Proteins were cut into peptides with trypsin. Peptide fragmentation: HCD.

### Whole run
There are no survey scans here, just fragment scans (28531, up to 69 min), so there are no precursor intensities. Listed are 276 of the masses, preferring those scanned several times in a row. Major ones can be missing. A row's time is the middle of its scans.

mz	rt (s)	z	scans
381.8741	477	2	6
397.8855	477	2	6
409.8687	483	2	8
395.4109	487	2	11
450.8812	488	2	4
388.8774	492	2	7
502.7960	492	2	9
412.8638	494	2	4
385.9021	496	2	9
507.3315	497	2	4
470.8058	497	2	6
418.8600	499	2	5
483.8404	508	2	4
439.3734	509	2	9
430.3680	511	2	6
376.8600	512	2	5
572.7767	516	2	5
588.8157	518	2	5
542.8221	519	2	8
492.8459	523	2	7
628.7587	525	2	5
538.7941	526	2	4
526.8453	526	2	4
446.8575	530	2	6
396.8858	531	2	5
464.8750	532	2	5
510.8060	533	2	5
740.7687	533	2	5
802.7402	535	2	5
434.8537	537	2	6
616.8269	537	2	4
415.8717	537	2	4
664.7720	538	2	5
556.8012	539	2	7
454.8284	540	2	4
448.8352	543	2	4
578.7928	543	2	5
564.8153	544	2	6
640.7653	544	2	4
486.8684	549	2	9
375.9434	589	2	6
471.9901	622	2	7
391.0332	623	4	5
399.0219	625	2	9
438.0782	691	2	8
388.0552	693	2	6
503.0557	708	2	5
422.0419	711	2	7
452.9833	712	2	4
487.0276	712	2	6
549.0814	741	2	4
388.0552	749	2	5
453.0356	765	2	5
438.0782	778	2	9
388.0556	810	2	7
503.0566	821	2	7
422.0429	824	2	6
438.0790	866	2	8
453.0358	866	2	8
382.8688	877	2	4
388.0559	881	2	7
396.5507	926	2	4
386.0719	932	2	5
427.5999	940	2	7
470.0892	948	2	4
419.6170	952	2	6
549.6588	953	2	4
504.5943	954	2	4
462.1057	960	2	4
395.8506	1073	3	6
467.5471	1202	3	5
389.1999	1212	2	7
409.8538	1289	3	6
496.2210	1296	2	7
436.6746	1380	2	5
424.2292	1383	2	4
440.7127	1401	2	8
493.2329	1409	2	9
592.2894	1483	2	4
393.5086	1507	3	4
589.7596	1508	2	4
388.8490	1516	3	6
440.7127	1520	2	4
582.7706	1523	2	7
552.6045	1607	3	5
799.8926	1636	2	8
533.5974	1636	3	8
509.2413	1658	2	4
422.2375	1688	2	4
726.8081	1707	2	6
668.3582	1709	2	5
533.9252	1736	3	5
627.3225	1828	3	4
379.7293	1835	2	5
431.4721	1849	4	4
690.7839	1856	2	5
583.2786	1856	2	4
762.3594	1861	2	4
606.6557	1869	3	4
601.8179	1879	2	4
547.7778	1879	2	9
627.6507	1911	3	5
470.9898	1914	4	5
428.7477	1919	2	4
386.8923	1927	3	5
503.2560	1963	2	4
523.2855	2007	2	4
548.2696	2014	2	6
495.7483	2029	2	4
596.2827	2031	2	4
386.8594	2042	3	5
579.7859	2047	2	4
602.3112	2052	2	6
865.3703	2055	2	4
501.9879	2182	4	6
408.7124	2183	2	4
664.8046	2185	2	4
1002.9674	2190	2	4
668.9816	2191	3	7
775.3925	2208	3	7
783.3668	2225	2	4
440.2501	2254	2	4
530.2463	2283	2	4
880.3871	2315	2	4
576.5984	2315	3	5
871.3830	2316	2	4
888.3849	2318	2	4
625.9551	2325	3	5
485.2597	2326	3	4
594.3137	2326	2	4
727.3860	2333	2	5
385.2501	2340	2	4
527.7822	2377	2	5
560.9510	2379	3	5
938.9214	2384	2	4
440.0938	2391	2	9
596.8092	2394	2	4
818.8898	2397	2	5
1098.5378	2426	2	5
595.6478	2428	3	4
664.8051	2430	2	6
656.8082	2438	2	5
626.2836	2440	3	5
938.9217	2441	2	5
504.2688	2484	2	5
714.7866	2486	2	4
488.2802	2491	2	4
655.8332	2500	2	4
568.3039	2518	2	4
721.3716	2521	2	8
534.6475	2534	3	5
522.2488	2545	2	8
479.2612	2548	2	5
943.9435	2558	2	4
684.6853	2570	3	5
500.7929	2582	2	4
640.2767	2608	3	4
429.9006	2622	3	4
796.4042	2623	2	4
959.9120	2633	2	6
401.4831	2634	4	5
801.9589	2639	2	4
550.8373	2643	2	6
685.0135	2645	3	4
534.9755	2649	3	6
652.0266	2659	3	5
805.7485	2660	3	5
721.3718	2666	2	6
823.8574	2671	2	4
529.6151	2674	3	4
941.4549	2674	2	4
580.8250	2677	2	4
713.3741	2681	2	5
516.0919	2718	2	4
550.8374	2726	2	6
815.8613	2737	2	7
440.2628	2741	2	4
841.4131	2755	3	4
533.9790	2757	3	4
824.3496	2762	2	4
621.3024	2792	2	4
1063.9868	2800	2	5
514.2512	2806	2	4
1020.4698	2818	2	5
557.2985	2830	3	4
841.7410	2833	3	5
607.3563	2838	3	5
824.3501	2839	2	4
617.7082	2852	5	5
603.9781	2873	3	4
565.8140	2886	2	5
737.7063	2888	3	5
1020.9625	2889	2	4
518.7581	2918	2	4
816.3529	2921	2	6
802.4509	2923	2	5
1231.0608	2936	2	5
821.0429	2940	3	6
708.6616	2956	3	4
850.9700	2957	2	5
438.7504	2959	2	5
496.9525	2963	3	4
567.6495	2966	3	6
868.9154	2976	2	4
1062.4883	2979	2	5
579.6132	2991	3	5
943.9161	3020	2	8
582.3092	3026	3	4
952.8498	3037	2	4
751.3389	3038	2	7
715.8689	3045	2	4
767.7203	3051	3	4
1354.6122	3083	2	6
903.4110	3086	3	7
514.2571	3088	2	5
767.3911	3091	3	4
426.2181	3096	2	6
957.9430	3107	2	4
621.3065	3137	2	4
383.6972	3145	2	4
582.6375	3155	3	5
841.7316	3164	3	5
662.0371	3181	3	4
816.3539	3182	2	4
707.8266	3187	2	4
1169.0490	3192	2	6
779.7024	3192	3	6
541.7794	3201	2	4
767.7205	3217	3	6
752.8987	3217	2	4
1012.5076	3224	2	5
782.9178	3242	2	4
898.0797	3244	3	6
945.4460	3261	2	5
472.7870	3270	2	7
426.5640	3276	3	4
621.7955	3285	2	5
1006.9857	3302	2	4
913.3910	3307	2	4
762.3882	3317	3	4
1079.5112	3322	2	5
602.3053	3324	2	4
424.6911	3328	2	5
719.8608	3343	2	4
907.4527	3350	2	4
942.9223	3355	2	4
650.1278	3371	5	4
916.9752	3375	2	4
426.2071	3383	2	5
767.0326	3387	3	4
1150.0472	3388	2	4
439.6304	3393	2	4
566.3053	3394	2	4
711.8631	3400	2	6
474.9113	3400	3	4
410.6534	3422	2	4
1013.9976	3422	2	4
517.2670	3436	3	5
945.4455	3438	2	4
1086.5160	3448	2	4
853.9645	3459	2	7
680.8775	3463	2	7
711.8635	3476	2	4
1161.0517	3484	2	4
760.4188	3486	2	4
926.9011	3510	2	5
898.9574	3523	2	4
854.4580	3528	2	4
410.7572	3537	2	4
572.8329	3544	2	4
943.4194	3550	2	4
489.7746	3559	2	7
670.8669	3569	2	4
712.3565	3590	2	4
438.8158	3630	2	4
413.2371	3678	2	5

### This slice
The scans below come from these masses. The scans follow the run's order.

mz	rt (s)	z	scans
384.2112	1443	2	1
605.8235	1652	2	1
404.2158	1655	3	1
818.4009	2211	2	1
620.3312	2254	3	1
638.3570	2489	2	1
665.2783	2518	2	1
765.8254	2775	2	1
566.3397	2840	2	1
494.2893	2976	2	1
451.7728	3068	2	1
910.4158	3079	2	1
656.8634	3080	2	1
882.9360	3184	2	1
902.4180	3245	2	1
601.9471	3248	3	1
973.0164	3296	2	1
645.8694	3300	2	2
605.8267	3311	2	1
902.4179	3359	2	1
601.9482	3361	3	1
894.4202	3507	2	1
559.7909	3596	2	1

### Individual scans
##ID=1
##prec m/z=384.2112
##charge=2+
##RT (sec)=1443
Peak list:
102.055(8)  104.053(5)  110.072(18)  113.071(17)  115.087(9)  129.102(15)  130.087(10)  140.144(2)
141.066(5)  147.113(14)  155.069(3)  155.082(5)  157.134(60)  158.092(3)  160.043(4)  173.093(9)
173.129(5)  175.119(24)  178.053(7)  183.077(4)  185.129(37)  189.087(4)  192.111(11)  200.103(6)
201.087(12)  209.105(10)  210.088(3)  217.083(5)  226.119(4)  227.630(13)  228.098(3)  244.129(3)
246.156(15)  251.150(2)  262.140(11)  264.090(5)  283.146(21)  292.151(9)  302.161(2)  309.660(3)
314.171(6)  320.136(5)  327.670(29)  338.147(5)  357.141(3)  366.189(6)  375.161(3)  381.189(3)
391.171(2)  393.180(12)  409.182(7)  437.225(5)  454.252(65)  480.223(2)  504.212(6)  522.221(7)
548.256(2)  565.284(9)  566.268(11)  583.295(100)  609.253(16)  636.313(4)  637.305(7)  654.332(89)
Fragment matches: y1 (175.119), y2 (246.156), y4 (454.252), y4^2 (227.630), y5 (583.295), y5^2 (292.151), y6 (654.332), y6^2 (327.670), b2 (185.129), b3 (314.171), y1-17 (158.092), y3-17 (366.189), y4-17 (437.225), y5-18 (565.284), y5-17 (566.268), y5-18^2 (283.146), y6-17 (637.305), a2 (157.134), int(AE-28) (173.093), int(AE-18) (183.077), int(AE) (201.087), int(AH) (209.105), int(EAH-18) (320.136), int(EAH) (338.147), int(AEAH) (409.182), Imm-E (102.055), Imm-H (110.072)
Peptide: LAEAHAR (75%)

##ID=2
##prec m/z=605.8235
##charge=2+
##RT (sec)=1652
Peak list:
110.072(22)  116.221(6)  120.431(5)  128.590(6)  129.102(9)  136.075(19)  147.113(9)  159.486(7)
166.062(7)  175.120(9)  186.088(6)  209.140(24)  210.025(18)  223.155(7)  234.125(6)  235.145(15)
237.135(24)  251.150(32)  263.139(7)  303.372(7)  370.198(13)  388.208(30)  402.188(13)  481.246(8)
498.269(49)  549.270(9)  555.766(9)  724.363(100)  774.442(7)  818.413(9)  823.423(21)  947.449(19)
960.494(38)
Fragment matches: y1 (175.120), y4 (498.269), y6 (724.363), y7 (823.423), y8 (960.494), y9^2 (549.270), b2 (251.150), b3 (388.208), y4-17 (481.246), b3-18 (370.198), a2 (223.155), int(HV-28) (209.140), int(HV) (237.135), Imm-H (110.072)
Peptide: LHHVPEPPER (90%)

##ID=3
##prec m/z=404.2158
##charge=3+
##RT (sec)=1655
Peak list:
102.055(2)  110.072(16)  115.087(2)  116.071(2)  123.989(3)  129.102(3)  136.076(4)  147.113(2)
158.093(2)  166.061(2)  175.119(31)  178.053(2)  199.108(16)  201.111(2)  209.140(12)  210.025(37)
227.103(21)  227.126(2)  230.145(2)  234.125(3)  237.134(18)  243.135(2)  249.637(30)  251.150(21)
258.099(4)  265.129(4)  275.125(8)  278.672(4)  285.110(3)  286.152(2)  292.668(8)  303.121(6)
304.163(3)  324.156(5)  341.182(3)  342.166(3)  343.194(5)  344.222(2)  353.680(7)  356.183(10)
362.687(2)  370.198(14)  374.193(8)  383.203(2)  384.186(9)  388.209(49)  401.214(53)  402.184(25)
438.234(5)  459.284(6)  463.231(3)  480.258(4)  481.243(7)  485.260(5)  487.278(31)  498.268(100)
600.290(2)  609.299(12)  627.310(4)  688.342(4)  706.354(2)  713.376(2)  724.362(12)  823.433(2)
Same neutral mass as scan 2, at another charge and at about the same time. Recurring here: that scan's b2, b3, y1, y4, y6 and y7.
Fragment matches: y1 (175.119), y2 (304.163), y3 (401.214), y3^2 (201.111), y4 (498.268), y4^2 (249.637), y5 (627.310), y6 (724.362), y6^2 (362.687), y7 (823.433), b2 (251.150), b3 (388.209), b4 (487.278), b5^2 (292.668), b6 (713.376), y1-17 (158.093), y2-18 (286.152), y3-18 (383.203), y3-17 (384.186), y4-18 (480.258), y4-17 (481.243), y5-18 (609.299), y6-18 (706.354), y6-18^2 (353.680), b3-18 (370.198), a4 (459.284), int(PE-28) (199.108), int(HV-28) (209.140), int(PE) (227.103), int(HV) (237.134), int(HH) (275.125), int(PEP) (324.156), int(HHV) (374.193), int(HVPE) (463.231), Imm-E (102.055), Imm-H (110.072)
Peptide: LHHVPEPPER (99%)

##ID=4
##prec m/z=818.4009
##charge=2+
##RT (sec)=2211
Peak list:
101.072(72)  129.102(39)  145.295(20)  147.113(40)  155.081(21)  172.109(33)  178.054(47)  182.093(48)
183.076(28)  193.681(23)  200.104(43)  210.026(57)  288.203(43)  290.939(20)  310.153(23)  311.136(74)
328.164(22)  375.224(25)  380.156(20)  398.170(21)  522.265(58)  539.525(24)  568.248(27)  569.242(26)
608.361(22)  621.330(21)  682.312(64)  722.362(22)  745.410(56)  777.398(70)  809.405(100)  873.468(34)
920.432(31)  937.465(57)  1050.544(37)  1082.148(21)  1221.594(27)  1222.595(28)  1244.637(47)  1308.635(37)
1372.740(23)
Fragment matches: y1 (147.113), y3 (375.224), y4 (522.265), y5 (621.330), y6 (722.362), y7 (809.405), y8 (937.465), y9 (1050.544), y11 (1221.594), y12 (1308.635), b2 (200.104), b3 (328.164), y1-18 (129.102), y7-64 (745.410), y8-64 (873.468), y8-17 (920.432), b2-18 (182.093), b2-17 (183.076), b3-18 (310.153), b3-17 (311.136), b4-17 (398.170), b6-18 (568.248), b6-17 (569.242), b7-17 (682.312), a1 (101.072), a2 (172.109), y11 isotope (1222.595)
Peptide: QAQSGNIQSTVM[+15.9949]LDK (99%)

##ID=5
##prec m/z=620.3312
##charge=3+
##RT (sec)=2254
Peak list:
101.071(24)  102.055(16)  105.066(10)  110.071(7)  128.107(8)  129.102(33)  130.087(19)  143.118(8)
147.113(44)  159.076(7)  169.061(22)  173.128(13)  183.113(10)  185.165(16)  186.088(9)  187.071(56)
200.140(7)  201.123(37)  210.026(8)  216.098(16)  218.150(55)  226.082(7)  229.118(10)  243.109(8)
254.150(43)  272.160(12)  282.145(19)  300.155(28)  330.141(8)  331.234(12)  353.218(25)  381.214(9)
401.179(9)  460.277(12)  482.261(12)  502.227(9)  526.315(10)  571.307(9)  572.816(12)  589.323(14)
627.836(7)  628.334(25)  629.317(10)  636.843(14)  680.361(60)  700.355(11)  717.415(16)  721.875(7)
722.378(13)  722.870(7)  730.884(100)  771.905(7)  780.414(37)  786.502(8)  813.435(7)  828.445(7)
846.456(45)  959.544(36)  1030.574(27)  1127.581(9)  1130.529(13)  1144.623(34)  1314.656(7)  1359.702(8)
Fragment matches: y1 (147.113), y2 (218.150), y3 (331.234), y4 (460.277), y5 (589.323), y6 (717.415), y7 (846.456), y8 (959.544), y9 (1030.574), y10 (1144.623), y10^2 (572.816), y11^2 (636.843), y12 (1359.702), y12^2 (680.361), y13^2 (730.884), y14^2 (780.414), b2 (187.071), b3 (300.155), b13^2 (700.355), y1-18 (129.102), y1-17 (130.087), y2-18 (200.140), y2-17 (201.123), y5-18 (571.307), y7-18 (828.445), y11-18^2 (627.836), y11-17^2 (628.334), y13-18^2 (721.875), y14-17^2 (771.905), b2-18 (169.061), b3-18 (282.145), b4-18 (381.214), b5-18 (482.261), a1 (102.055), a2 (159.076), a3 (272.160), int(NA) (186.088), int(SQ) (216.098), int(QN) (243.109), int(SQN) (330.141), int(SQNA) (401.179), Imm-Q (101.071), y13-18^2 isotope (722.378)
Peptide: EGIVTSQNAIEKEEIAK (99%)

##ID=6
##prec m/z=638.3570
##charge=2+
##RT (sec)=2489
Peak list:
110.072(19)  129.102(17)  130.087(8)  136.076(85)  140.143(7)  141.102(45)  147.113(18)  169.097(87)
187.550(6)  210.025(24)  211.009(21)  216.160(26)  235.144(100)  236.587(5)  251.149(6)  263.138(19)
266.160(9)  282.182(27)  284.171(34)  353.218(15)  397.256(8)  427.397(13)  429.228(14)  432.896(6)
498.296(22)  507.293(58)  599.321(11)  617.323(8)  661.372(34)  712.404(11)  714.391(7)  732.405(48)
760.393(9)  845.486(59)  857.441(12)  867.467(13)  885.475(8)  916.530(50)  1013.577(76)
Fragment matches: y1 (147.113), y2 (284.171), y3 (397.256), y5 (661.372), y6 (732.405), y7 (845.486), y8 (916.530), y9 (1013.577), y9^2 (507.293), b2 (263.138), y1-18 (129.102), y1-17 (130.087), y2-18 (266.160), y6-18 (714.391), a2 (235.144), int(PA-28) (141.102), int(PA) (169.097), int(IH) (251.149), int(PAL) (282.182), int(PALA) (353.218), Imm-H (110.072), Imm-Y (136.076)
Peptide: YVPALAYTIHK (99%)

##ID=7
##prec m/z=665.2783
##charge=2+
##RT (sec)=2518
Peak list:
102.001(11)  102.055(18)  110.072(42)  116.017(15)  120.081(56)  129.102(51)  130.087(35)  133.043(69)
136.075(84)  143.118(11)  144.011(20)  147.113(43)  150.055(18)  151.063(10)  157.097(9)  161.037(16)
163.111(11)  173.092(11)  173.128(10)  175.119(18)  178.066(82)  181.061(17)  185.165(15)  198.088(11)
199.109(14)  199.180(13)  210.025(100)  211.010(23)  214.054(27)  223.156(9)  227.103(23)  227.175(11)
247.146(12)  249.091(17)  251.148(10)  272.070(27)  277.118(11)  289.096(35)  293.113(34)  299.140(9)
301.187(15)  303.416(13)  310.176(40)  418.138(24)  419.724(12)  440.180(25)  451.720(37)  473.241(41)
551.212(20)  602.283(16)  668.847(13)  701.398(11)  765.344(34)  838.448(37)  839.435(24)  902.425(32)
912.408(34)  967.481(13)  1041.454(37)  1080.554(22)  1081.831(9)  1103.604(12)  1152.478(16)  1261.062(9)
Fragment matches: y1 (147.113), y2 (310.176), y3 (473.241), y4 (602.283), y5 (765.344), y6 (912.408), y7 (1041.454), b2 (289.096), b3 (418.138), y1-18 (129.102), y1-17 (130.087), y8-17 (1152.478), b2-17 (272.070), a1 (133.043), int(EFY) (440.180), Imm-E (102.055), Imm-F (120.081), Imm-Y (136.075)
Peptide: C[+57.0215]QEFYEYYK (99%)

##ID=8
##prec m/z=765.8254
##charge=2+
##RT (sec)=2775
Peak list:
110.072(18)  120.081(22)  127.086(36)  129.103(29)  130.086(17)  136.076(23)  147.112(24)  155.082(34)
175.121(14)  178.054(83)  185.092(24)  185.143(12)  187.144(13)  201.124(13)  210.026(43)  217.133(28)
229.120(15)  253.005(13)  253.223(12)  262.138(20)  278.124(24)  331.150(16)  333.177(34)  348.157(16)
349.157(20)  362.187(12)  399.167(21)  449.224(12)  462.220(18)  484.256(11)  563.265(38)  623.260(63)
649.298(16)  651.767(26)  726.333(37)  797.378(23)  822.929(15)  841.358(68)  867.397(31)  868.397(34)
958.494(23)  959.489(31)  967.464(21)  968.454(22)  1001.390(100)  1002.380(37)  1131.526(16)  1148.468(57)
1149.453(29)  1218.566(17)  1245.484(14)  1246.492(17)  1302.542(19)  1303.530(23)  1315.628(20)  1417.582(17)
Fragment matches: y1 (147.112), y2 (262.138), y3 (333.177), y4 (462.220), y5 (563.265), y6 (726.333), y7 (841.358), y8 (1001.390), y9 (1148.468), y10^2 (623.260), y11 (1302.542), y11^2 (651.767), y12 (1417.582), b2 (229.120), y1-18 (129.103), y1-17 (130.086), a2 (201.124), int(GP-28) (127.086), int(GP) (155.082), Imm-F (120.081), Imm-Y (136.076)
Peptide: LDGPFC[+57.0215]DYTEADK (99%)

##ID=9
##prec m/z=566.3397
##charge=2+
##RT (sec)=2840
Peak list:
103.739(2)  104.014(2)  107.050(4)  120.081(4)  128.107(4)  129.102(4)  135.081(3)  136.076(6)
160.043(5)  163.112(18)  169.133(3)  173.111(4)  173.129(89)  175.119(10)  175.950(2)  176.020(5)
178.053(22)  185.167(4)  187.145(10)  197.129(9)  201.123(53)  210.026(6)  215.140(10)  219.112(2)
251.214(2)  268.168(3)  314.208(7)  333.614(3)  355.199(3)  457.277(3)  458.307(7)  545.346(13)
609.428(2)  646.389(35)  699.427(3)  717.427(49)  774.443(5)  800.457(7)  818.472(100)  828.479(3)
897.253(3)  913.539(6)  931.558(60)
Fragment matches: y1 (175.119), y4 (458.307), y5 (545.346), y6 (646.389), y7 (717.427), y8 (818.472), y9 (931.558), b2 (201.123), b3 (314.208), y8-18 (800.457), y9-18 (913.539), y9-18^2 (457.277), a2 (173.129), int(IT-28) (187.145), int(IT-18) (197.129), int(IT) (215.140)
Peptide: SIITATSALVR (99%)

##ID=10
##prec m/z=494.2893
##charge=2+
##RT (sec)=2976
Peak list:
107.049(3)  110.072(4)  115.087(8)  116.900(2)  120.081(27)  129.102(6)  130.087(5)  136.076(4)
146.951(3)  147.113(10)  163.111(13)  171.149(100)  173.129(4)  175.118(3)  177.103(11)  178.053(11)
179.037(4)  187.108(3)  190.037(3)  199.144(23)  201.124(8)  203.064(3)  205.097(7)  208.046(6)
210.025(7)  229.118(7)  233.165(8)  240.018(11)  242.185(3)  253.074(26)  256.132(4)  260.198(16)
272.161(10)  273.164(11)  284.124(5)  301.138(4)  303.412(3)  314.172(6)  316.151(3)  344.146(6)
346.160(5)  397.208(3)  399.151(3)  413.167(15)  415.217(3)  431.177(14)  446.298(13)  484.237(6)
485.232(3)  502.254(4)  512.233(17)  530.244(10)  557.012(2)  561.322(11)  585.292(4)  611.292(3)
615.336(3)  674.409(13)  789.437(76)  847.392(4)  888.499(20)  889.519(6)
Fragment matches: y1 (147.113), y2 (260.198), y4 (446.298), y5 (561.322), y6 (674.409), y7 (789.437), y8 (888.499), b2 (199.144), b3 (314.172), y1-18 (129.102), y1-17 (130.087), y2-18 (242.185), y5-18^2 (272.161), a2 (171.149), int(SV) (187.108), int(DL-28) (201.124), int(DS) (203.064), int(DL) (229.118), int(LDS) (316.151), int(DLD) (344.146), int(LDSV) (415.217), int(DLDS) (431.177)
Peptide: VVDLDSVLK (99%)

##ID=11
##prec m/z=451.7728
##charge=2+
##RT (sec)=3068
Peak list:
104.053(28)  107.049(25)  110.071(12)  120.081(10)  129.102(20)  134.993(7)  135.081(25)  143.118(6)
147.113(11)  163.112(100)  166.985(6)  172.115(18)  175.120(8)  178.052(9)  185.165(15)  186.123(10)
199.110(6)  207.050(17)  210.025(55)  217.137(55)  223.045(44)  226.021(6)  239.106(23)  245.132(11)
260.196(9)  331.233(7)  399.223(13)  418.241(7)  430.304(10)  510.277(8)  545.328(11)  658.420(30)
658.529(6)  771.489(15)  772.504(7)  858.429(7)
Fragment matches: y1 (147.113), y2 (260.196), y3 (331.233), y4 (430.304), y5 (545.328), y6 (658.420), y7 (771.489), b2 (245.132), y1-18 (129.102), a2 (217.137), int(LDVA) (399.223), Imm-M (104.053)
Peptide: MLLDVALK (99%)

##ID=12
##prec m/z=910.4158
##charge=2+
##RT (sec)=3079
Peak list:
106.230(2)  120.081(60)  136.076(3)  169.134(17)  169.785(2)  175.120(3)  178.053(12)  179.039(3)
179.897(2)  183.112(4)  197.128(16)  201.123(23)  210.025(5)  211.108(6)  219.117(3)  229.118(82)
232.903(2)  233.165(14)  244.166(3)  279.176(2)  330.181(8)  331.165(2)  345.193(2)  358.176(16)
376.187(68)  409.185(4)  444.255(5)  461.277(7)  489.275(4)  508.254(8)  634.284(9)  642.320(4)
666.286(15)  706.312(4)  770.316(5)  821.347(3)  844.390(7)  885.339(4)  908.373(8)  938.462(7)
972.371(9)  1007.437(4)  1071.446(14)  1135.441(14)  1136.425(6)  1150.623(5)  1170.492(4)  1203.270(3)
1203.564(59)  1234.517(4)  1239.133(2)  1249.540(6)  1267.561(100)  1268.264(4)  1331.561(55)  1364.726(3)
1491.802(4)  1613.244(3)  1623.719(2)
Fragment matches: y1 (175.120), y3 (409.185), y4 (508.254), y6 (770.316), y7 (885.339), y8 (972.371), y9 (1135.441), y10 (1234.517), y11 (1331.561), y11^2 (666.286), b2 (229.118), b3 (376.187), b4 (489.275), y4-64 (444.255), y7-64 (821.347), y8-64 (908.373), y9-64 (1071.446), y11-64 (1267.561), y11-64^2 (634.284), b2-18 (211.108), b3-18 (358.176), a2 (201.123), a4 (461.277), int(PV-28) (169.134), int(PV) (197.128), Imm-F (120.081), Imm-Y (136.076)
Peptide: EVFIPVYSDM[+15.9949]DVSM[+15.9949]R (99%)

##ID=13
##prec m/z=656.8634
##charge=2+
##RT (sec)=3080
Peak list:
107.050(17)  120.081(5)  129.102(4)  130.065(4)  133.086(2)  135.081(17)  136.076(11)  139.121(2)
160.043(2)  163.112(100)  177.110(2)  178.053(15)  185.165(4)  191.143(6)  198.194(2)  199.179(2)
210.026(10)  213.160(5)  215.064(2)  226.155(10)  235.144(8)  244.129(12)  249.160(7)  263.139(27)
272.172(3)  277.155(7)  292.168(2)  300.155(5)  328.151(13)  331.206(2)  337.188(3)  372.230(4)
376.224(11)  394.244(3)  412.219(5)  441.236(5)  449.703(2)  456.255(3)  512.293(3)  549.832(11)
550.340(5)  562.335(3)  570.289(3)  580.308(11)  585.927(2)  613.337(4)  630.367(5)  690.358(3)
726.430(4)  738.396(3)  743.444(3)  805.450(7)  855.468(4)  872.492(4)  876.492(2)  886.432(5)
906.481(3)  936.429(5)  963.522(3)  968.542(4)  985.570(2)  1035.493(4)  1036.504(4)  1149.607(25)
Fragment matches: y2 (272.172), y5 (630.367), y6 (743.444), y6^2 (372.230), y7 (872.492), y8 (985.570), y9^2 (549.832), b2 (215.064), b3 (328.151), b4 (441.236), y4-17 (512.293), y5-17 (613.337), y6-17 (726.430), y7-17 (855.468), y8-17 (968.542), a3 (300.155)
Peptide: [+42.0106]-GDILEITTRPR (99%)

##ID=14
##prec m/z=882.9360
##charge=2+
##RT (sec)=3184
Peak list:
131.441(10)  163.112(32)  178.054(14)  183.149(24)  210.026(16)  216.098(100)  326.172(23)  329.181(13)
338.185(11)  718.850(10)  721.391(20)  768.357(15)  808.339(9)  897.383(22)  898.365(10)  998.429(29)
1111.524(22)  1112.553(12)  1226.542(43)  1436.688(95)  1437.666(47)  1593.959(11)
Fragment matches: y2 (338.185), y6 (768.357), y7 (897.383), y8 (998.429), y9 (1111.524), y10 (1226.542), y12 (1436.688), y12^2 (718.850), b2 (216.098), b3 (329.181), int(PID) (326.172)
Peptide: TNLPIDLTEAETEYR (99%)

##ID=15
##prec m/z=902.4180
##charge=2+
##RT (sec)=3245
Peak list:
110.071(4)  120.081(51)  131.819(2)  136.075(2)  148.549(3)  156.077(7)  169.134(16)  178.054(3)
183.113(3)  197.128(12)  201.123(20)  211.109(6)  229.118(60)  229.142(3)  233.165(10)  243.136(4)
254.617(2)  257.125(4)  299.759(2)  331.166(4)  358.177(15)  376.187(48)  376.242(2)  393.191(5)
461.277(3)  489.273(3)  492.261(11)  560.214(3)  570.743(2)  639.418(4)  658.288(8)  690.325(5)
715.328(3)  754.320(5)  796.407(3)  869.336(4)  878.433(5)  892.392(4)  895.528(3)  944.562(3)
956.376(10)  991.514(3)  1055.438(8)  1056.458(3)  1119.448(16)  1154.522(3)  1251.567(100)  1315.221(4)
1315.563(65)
Compared with scan 12, this peptide measures about 16.00 Da lighter. Recurring here: scan 12's b2, b3 and b4. Moved by the same mass: scan 12's y3 to 393.191, y4 to 492.261, y6 to 754.320, y7 to 869.336, y8 to 956.376.
Fragment matches: y3 (393.191), y4 (492.261), y6 (754.320), y7 (869.336), y8 (956.376), y9 (1119.448), y11 (1315.563), y11^2 (658.288), b2 (229.118), b3 (376.187), b4 (489.273), y6-64 (690.325), y10-64 (1154.522), y11-64 (1251.567), b2-18 (211.109), b3-18 (358.177), a2 (201.123), a4 (461.277), int(PV-28) (169.134), int(PV) (197.128), Imm-F (120.081), Imm-Y (136.075)
Peptide: EVFIPVYSDM[+15.9949]DVSMR (99%)

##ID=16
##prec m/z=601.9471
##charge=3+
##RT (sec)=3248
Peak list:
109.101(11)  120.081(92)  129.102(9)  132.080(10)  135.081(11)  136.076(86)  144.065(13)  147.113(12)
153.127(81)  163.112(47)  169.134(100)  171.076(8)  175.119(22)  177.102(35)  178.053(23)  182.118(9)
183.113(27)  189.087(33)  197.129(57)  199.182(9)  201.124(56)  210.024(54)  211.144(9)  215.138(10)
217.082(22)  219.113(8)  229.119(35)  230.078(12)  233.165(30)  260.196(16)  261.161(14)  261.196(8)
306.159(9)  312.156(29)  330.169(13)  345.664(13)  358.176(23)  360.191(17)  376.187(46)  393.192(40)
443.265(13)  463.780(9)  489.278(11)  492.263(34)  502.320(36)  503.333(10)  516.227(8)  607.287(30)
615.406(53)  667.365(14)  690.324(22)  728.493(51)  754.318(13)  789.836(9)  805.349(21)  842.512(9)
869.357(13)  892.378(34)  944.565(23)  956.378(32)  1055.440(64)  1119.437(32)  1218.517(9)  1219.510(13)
Same neutral mass as scan 15, in a different charge state and at about the same time. Shared peaks include scan 15's b2, b3, b4, y3, y4, y6, y8 and y9.
Fragment matches: y1 (175.119), y2 (306.159), y3 (393.192), y4 (492.263), y5 (607.287), y6 (754.318), y7 (869.357), y8 (956.378), y9 (1119.437), y10 (1218.517), b2 (229.119), b3 (376.187), b4 (489.278), y6-64 (690.324), y7-64 (805.349), y8-64 (892.378), y9-64 (1055.440), b3-18 (358.176), a2 (201.124), int(PVY) (360.191), Imm-F (120.081), Imm-Y (136.076), y10 isotope (1219.510)
Peptide: EVFIPVYSDM[+15.9949]DVSMR (99%)

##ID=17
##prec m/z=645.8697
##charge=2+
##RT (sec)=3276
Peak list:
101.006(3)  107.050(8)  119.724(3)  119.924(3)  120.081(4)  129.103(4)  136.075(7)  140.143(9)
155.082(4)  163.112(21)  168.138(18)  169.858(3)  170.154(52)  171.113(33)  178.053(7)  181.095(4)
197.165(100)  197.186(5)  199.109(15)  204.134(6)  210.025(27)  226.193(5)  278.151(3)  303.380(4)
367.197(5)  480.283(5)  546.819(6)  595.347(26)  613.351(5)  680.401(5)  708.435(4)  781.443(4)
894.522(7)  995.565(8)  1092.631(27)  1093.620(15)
Fragment matches: y2 (204.134), y3 (367.197), y4 (480.283), y6 (680.401), y7 (781.443), y8 (894.522), y9 (995.565), y10 (1092.631), y10^2 (546.819), y11^2 (595.347), b2 (199.109), y1-18 (129.103), b2-18 (181.095), b3-18 (278.151), a2 (171.113), Imm-Y (136.075)
Peptide: TPPTLTSLLYGK (99%)

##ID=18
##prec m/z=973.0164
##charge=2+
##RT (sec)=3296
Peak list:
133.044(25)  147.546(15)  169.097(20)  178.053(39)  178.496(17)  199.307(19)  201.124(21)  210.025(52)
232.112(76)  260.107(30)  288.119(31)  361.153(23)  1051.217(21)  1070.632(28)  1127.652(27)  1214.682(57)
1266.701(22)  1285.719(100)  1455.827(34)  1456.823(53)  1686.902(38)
Fragment matches: y10 (1070.632), y11 (1127.652), y12 (1214.682), y13 (1285.719), y15 (1455.827), b2 (260.107), b3 (361.153), a1 (133.044), a2 (232.112), int(PA) (169.097), int(VT) (201.124), int(TEG) (288.119), y15 isotope (1456.823)
Peptide: C[+57.0215]VTEGIASGAVRPLPATVF (90%)

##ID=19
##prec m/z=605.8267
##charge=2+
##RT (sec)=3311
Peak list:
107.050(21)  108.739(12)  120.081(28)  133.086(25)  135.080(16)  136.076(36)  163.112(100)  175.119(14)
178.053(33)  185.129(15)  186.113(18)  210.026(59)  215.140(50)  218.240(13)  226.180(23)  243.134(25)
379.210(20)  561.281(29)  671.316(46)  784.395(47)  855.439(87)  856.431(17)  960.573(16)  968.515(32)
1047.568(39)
Fragment matches: y1 (175.119), y3 (379.210), y5 (671.316), y6 (784.395), y7 (855.439), y8 (968.515), b2 (243.134), a2 (215.140), int(IA) (185.129), Imm-F (120.081), Imm-Y (136.076)
Peptide: ELIALYEGFR (99%)

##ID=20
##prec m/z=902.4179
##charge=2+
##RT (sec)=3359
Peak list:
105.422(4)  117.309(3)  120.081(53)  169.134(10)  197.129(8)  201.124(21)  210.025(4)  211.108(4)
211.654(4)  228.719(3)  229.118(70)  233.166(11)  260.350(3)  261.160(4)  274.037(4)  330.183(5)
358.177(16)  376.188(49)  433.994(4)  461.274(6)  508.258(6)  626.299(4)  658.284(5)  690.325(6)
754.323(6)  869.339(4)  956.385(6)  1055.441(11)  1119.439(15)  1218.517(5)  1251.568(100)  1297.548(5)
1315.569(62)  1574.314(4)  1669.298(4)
The same precursor as scan 15, but 2 min later. A modification may sit on another residue here, which would move the fragments between the two sites. The peaks in common include that scan's b2, b3, y6, y8, y9, y11 and y11^2.
Fragment matches: y4 (508.258), y6 (754.323), y8 (956.385), y9 (1119.439), y10 (1218.517), y11 (1315.569), y11^2 (658.284), b2 (229.118), b3 (376.188), y6-64 (690.325), y9-64 (1055.441), y11-64 (1251.568), y11-18 (1297.548), b2-18 (211.108), b3-18 (358.177), a2 (201.124), int(PV-28) (169.134), int(PV) (197.129), int(FI-28) (233.166), int(FI) (261.160), Imm-F (120.081)
Peptide: EVFIPVYSDMDVSM[+15.9949]R (95%)

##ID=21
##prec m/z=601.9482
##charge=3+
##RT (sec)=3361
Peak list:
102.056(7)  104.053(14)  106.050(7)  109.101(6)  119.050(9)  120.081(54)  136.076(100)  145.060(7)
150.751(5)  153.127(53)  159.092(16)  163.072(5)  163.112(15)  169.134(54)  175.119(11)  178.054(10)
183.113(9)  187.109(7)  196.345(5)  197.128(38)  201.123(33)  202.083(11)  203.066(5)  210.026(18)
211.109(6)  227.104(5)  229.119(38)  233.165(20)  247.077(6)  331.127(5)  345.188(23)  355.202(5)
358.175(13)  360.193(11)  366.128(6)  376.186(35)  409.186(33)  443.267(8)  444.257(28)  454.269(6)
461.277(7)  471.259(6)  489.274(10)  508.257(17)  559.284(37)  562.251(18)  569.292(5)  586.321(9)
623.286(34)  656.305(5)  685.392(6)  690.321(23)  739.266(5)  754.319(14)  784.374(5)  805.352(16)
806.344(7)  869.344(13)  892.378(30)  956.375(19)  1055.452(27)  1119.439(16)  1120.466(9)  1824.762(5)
Same neutral mass as scan 15, at another charge, but 2 min later. A modification may sit on another residue here, which would move the fragments between the two sites. Recurring here: that scan's b2, b3, b4, y6, y7, y8 and y9.
Fragment matches: y1 (175.119), y3 (409.186), y4 (508.257), y5 (623.286), y6 (754.319), y7 (869.344), y8 (956.375), y9 (1119.439), b2 (229.119), b3 (376.186), b4 (489.274), b5 (586.321), b6 (685.392), y3-64 (345.188), y4-64 (444.257), y5-64 (559.284), y6-64 (690.321), y7-64 (805.352), y8-64 (892.378), y9-64 (1055.452), b2-18 (211.109), b3-18 (358.175), b4-18 (471.259), a1 (102.056), a2 (201.123), a4 (461.277), int(PV-28) (169.134), int(VS) (187.109), int(PV) (197.128), int(SD) (203.066), int(DM) (247.077), int(PVY) (360.193), int(YSD) (366.128), int(PVYSD) (562.251), Imm-M (104.053), Imm-F (120.081), Imm-Y (136.076)
Peptide: EVFIPVYSDMDVSM[+15.9949]R (99%)

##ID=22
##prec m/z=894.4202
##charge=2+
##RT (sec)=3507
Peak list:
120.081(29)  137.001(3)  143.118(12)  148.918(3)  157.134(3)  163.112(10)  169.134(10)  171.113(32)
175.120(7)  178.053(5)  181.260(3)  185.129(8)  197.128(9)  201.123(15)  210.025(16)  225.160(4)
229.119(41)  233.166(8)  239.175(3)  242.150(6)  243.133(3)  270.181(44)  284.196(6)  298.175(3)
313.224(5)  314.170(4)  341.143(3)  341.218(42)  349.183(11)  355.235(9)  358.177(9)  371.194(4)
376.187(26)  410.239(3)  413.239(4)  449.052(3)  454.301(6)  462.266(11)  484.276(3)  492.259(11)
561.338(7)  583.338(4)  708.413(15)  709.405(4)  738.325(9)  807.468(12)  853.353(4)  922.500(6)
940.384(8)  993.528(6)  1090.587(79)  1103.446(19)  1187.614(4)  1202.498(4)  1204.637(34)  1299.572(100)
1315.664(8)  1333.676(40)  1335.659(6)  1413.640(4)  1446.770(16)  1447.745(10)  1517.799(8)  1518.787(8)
Relative to scan 16, the neutral mass is about 15.99 Da lighter. Shared peaks include scan 16's b2, b3, y1 and y4. Shifted by that mass: that scan's y6 to 738.325, y7 to 853.353, y8 to 940.384, y9 to 1103.446.
Fragment matches: y1 (175.120), y4 (492.259), y6 (738.325), y7 (853.353), y8 (940.384), y9 (1103.446), y11 (1299.572), b2 (229.119), b3 (376.187), b3-18 (358.177), a2 (201.123), Imm-F (120.081)
Peptide: EVFIPVYSDMDVSMR (98%)

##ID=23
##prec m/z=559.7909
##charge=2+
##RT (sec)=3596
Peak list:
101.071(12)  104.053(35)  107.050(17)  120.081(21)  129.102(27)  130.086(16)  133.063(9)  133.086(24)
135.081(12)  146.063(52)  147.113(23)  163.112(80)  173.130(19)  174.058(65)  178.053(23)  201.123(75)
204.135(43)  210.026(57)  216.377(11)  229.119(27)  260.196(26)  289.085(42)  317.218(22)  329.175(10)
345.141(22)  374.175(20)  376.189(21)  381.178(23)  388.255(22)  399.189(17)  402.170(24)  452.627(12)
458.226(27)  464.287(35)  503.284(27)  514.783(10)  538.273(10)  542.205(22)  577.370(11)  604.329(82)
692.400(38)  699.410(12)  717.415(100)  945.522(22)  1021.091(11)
Fragment matches: y1 (147.113), y2 (260.196), y3 (388.255), y4 (503.284), y5 (604.329), y6 (717.415), y8 (945.522), b1 (174.058), b2 (289.085), b3 (402.170), y1-18 (129.102), y1-17 (130.086), y6-18 (699.410), a1 (146.063), a3 (374.175), int(DI-28) (201.123), int(DI) (229.119), int(TDQ) (345.141), int(LTDQ) (458.226), Imm-Q (101.071), Imm-M (104.053)
Peptide: [+42.0106]-MDILTDQLK (99%)

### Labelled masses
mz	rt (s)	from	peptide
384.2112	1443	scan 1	LAEAHAR (uncertain)
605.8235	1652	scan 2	LHHVPEPPER
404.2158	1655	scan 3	LHHVPEPPER
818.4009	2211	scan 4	QAQSGNIQSTVM[+15.9949]LDK
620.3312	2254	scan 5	EGIVTSQNAIEKEEIAK
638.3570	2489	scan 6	YVPALAYTIHK
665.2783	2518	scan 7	C[+57.0215]QEFYEYYK
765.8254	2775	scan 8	LDGPFC[+57.0215]DYTEADK
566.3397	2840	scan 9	SIITATSALVR
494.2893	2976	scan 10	VVDLDSVLK
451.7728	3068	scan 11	MLLDVALK
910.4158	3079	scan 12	EVFIPVYSDM[+15.9949]DVSM[+15.9949]R
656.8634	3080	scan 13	[+42.0106]-GDILEITTRPR
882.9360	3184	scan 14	TNLPIDLTEAETEYR
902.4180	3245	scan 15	EVFIPVYSDM[+15.9949]DVSMR
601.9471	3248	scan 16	EVFIPVYSDM[+15.9949]DVSMR
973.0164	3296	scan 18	C[+57.0215]VTEGIASGAVRPLPATVF
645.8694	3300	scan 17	TPPTLTSLLYGK
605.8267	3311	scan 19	ELIALYEGFR
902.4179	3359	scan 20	EVFIPVYSDMDVSM[+15.9949]R
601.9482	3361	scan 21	EVFIPVYSDMDVSM[+15.9949]R
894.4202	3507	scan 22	EVFIPVYSDMDVSMR
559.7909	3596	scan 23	[+42.0106]-MDILTDQLK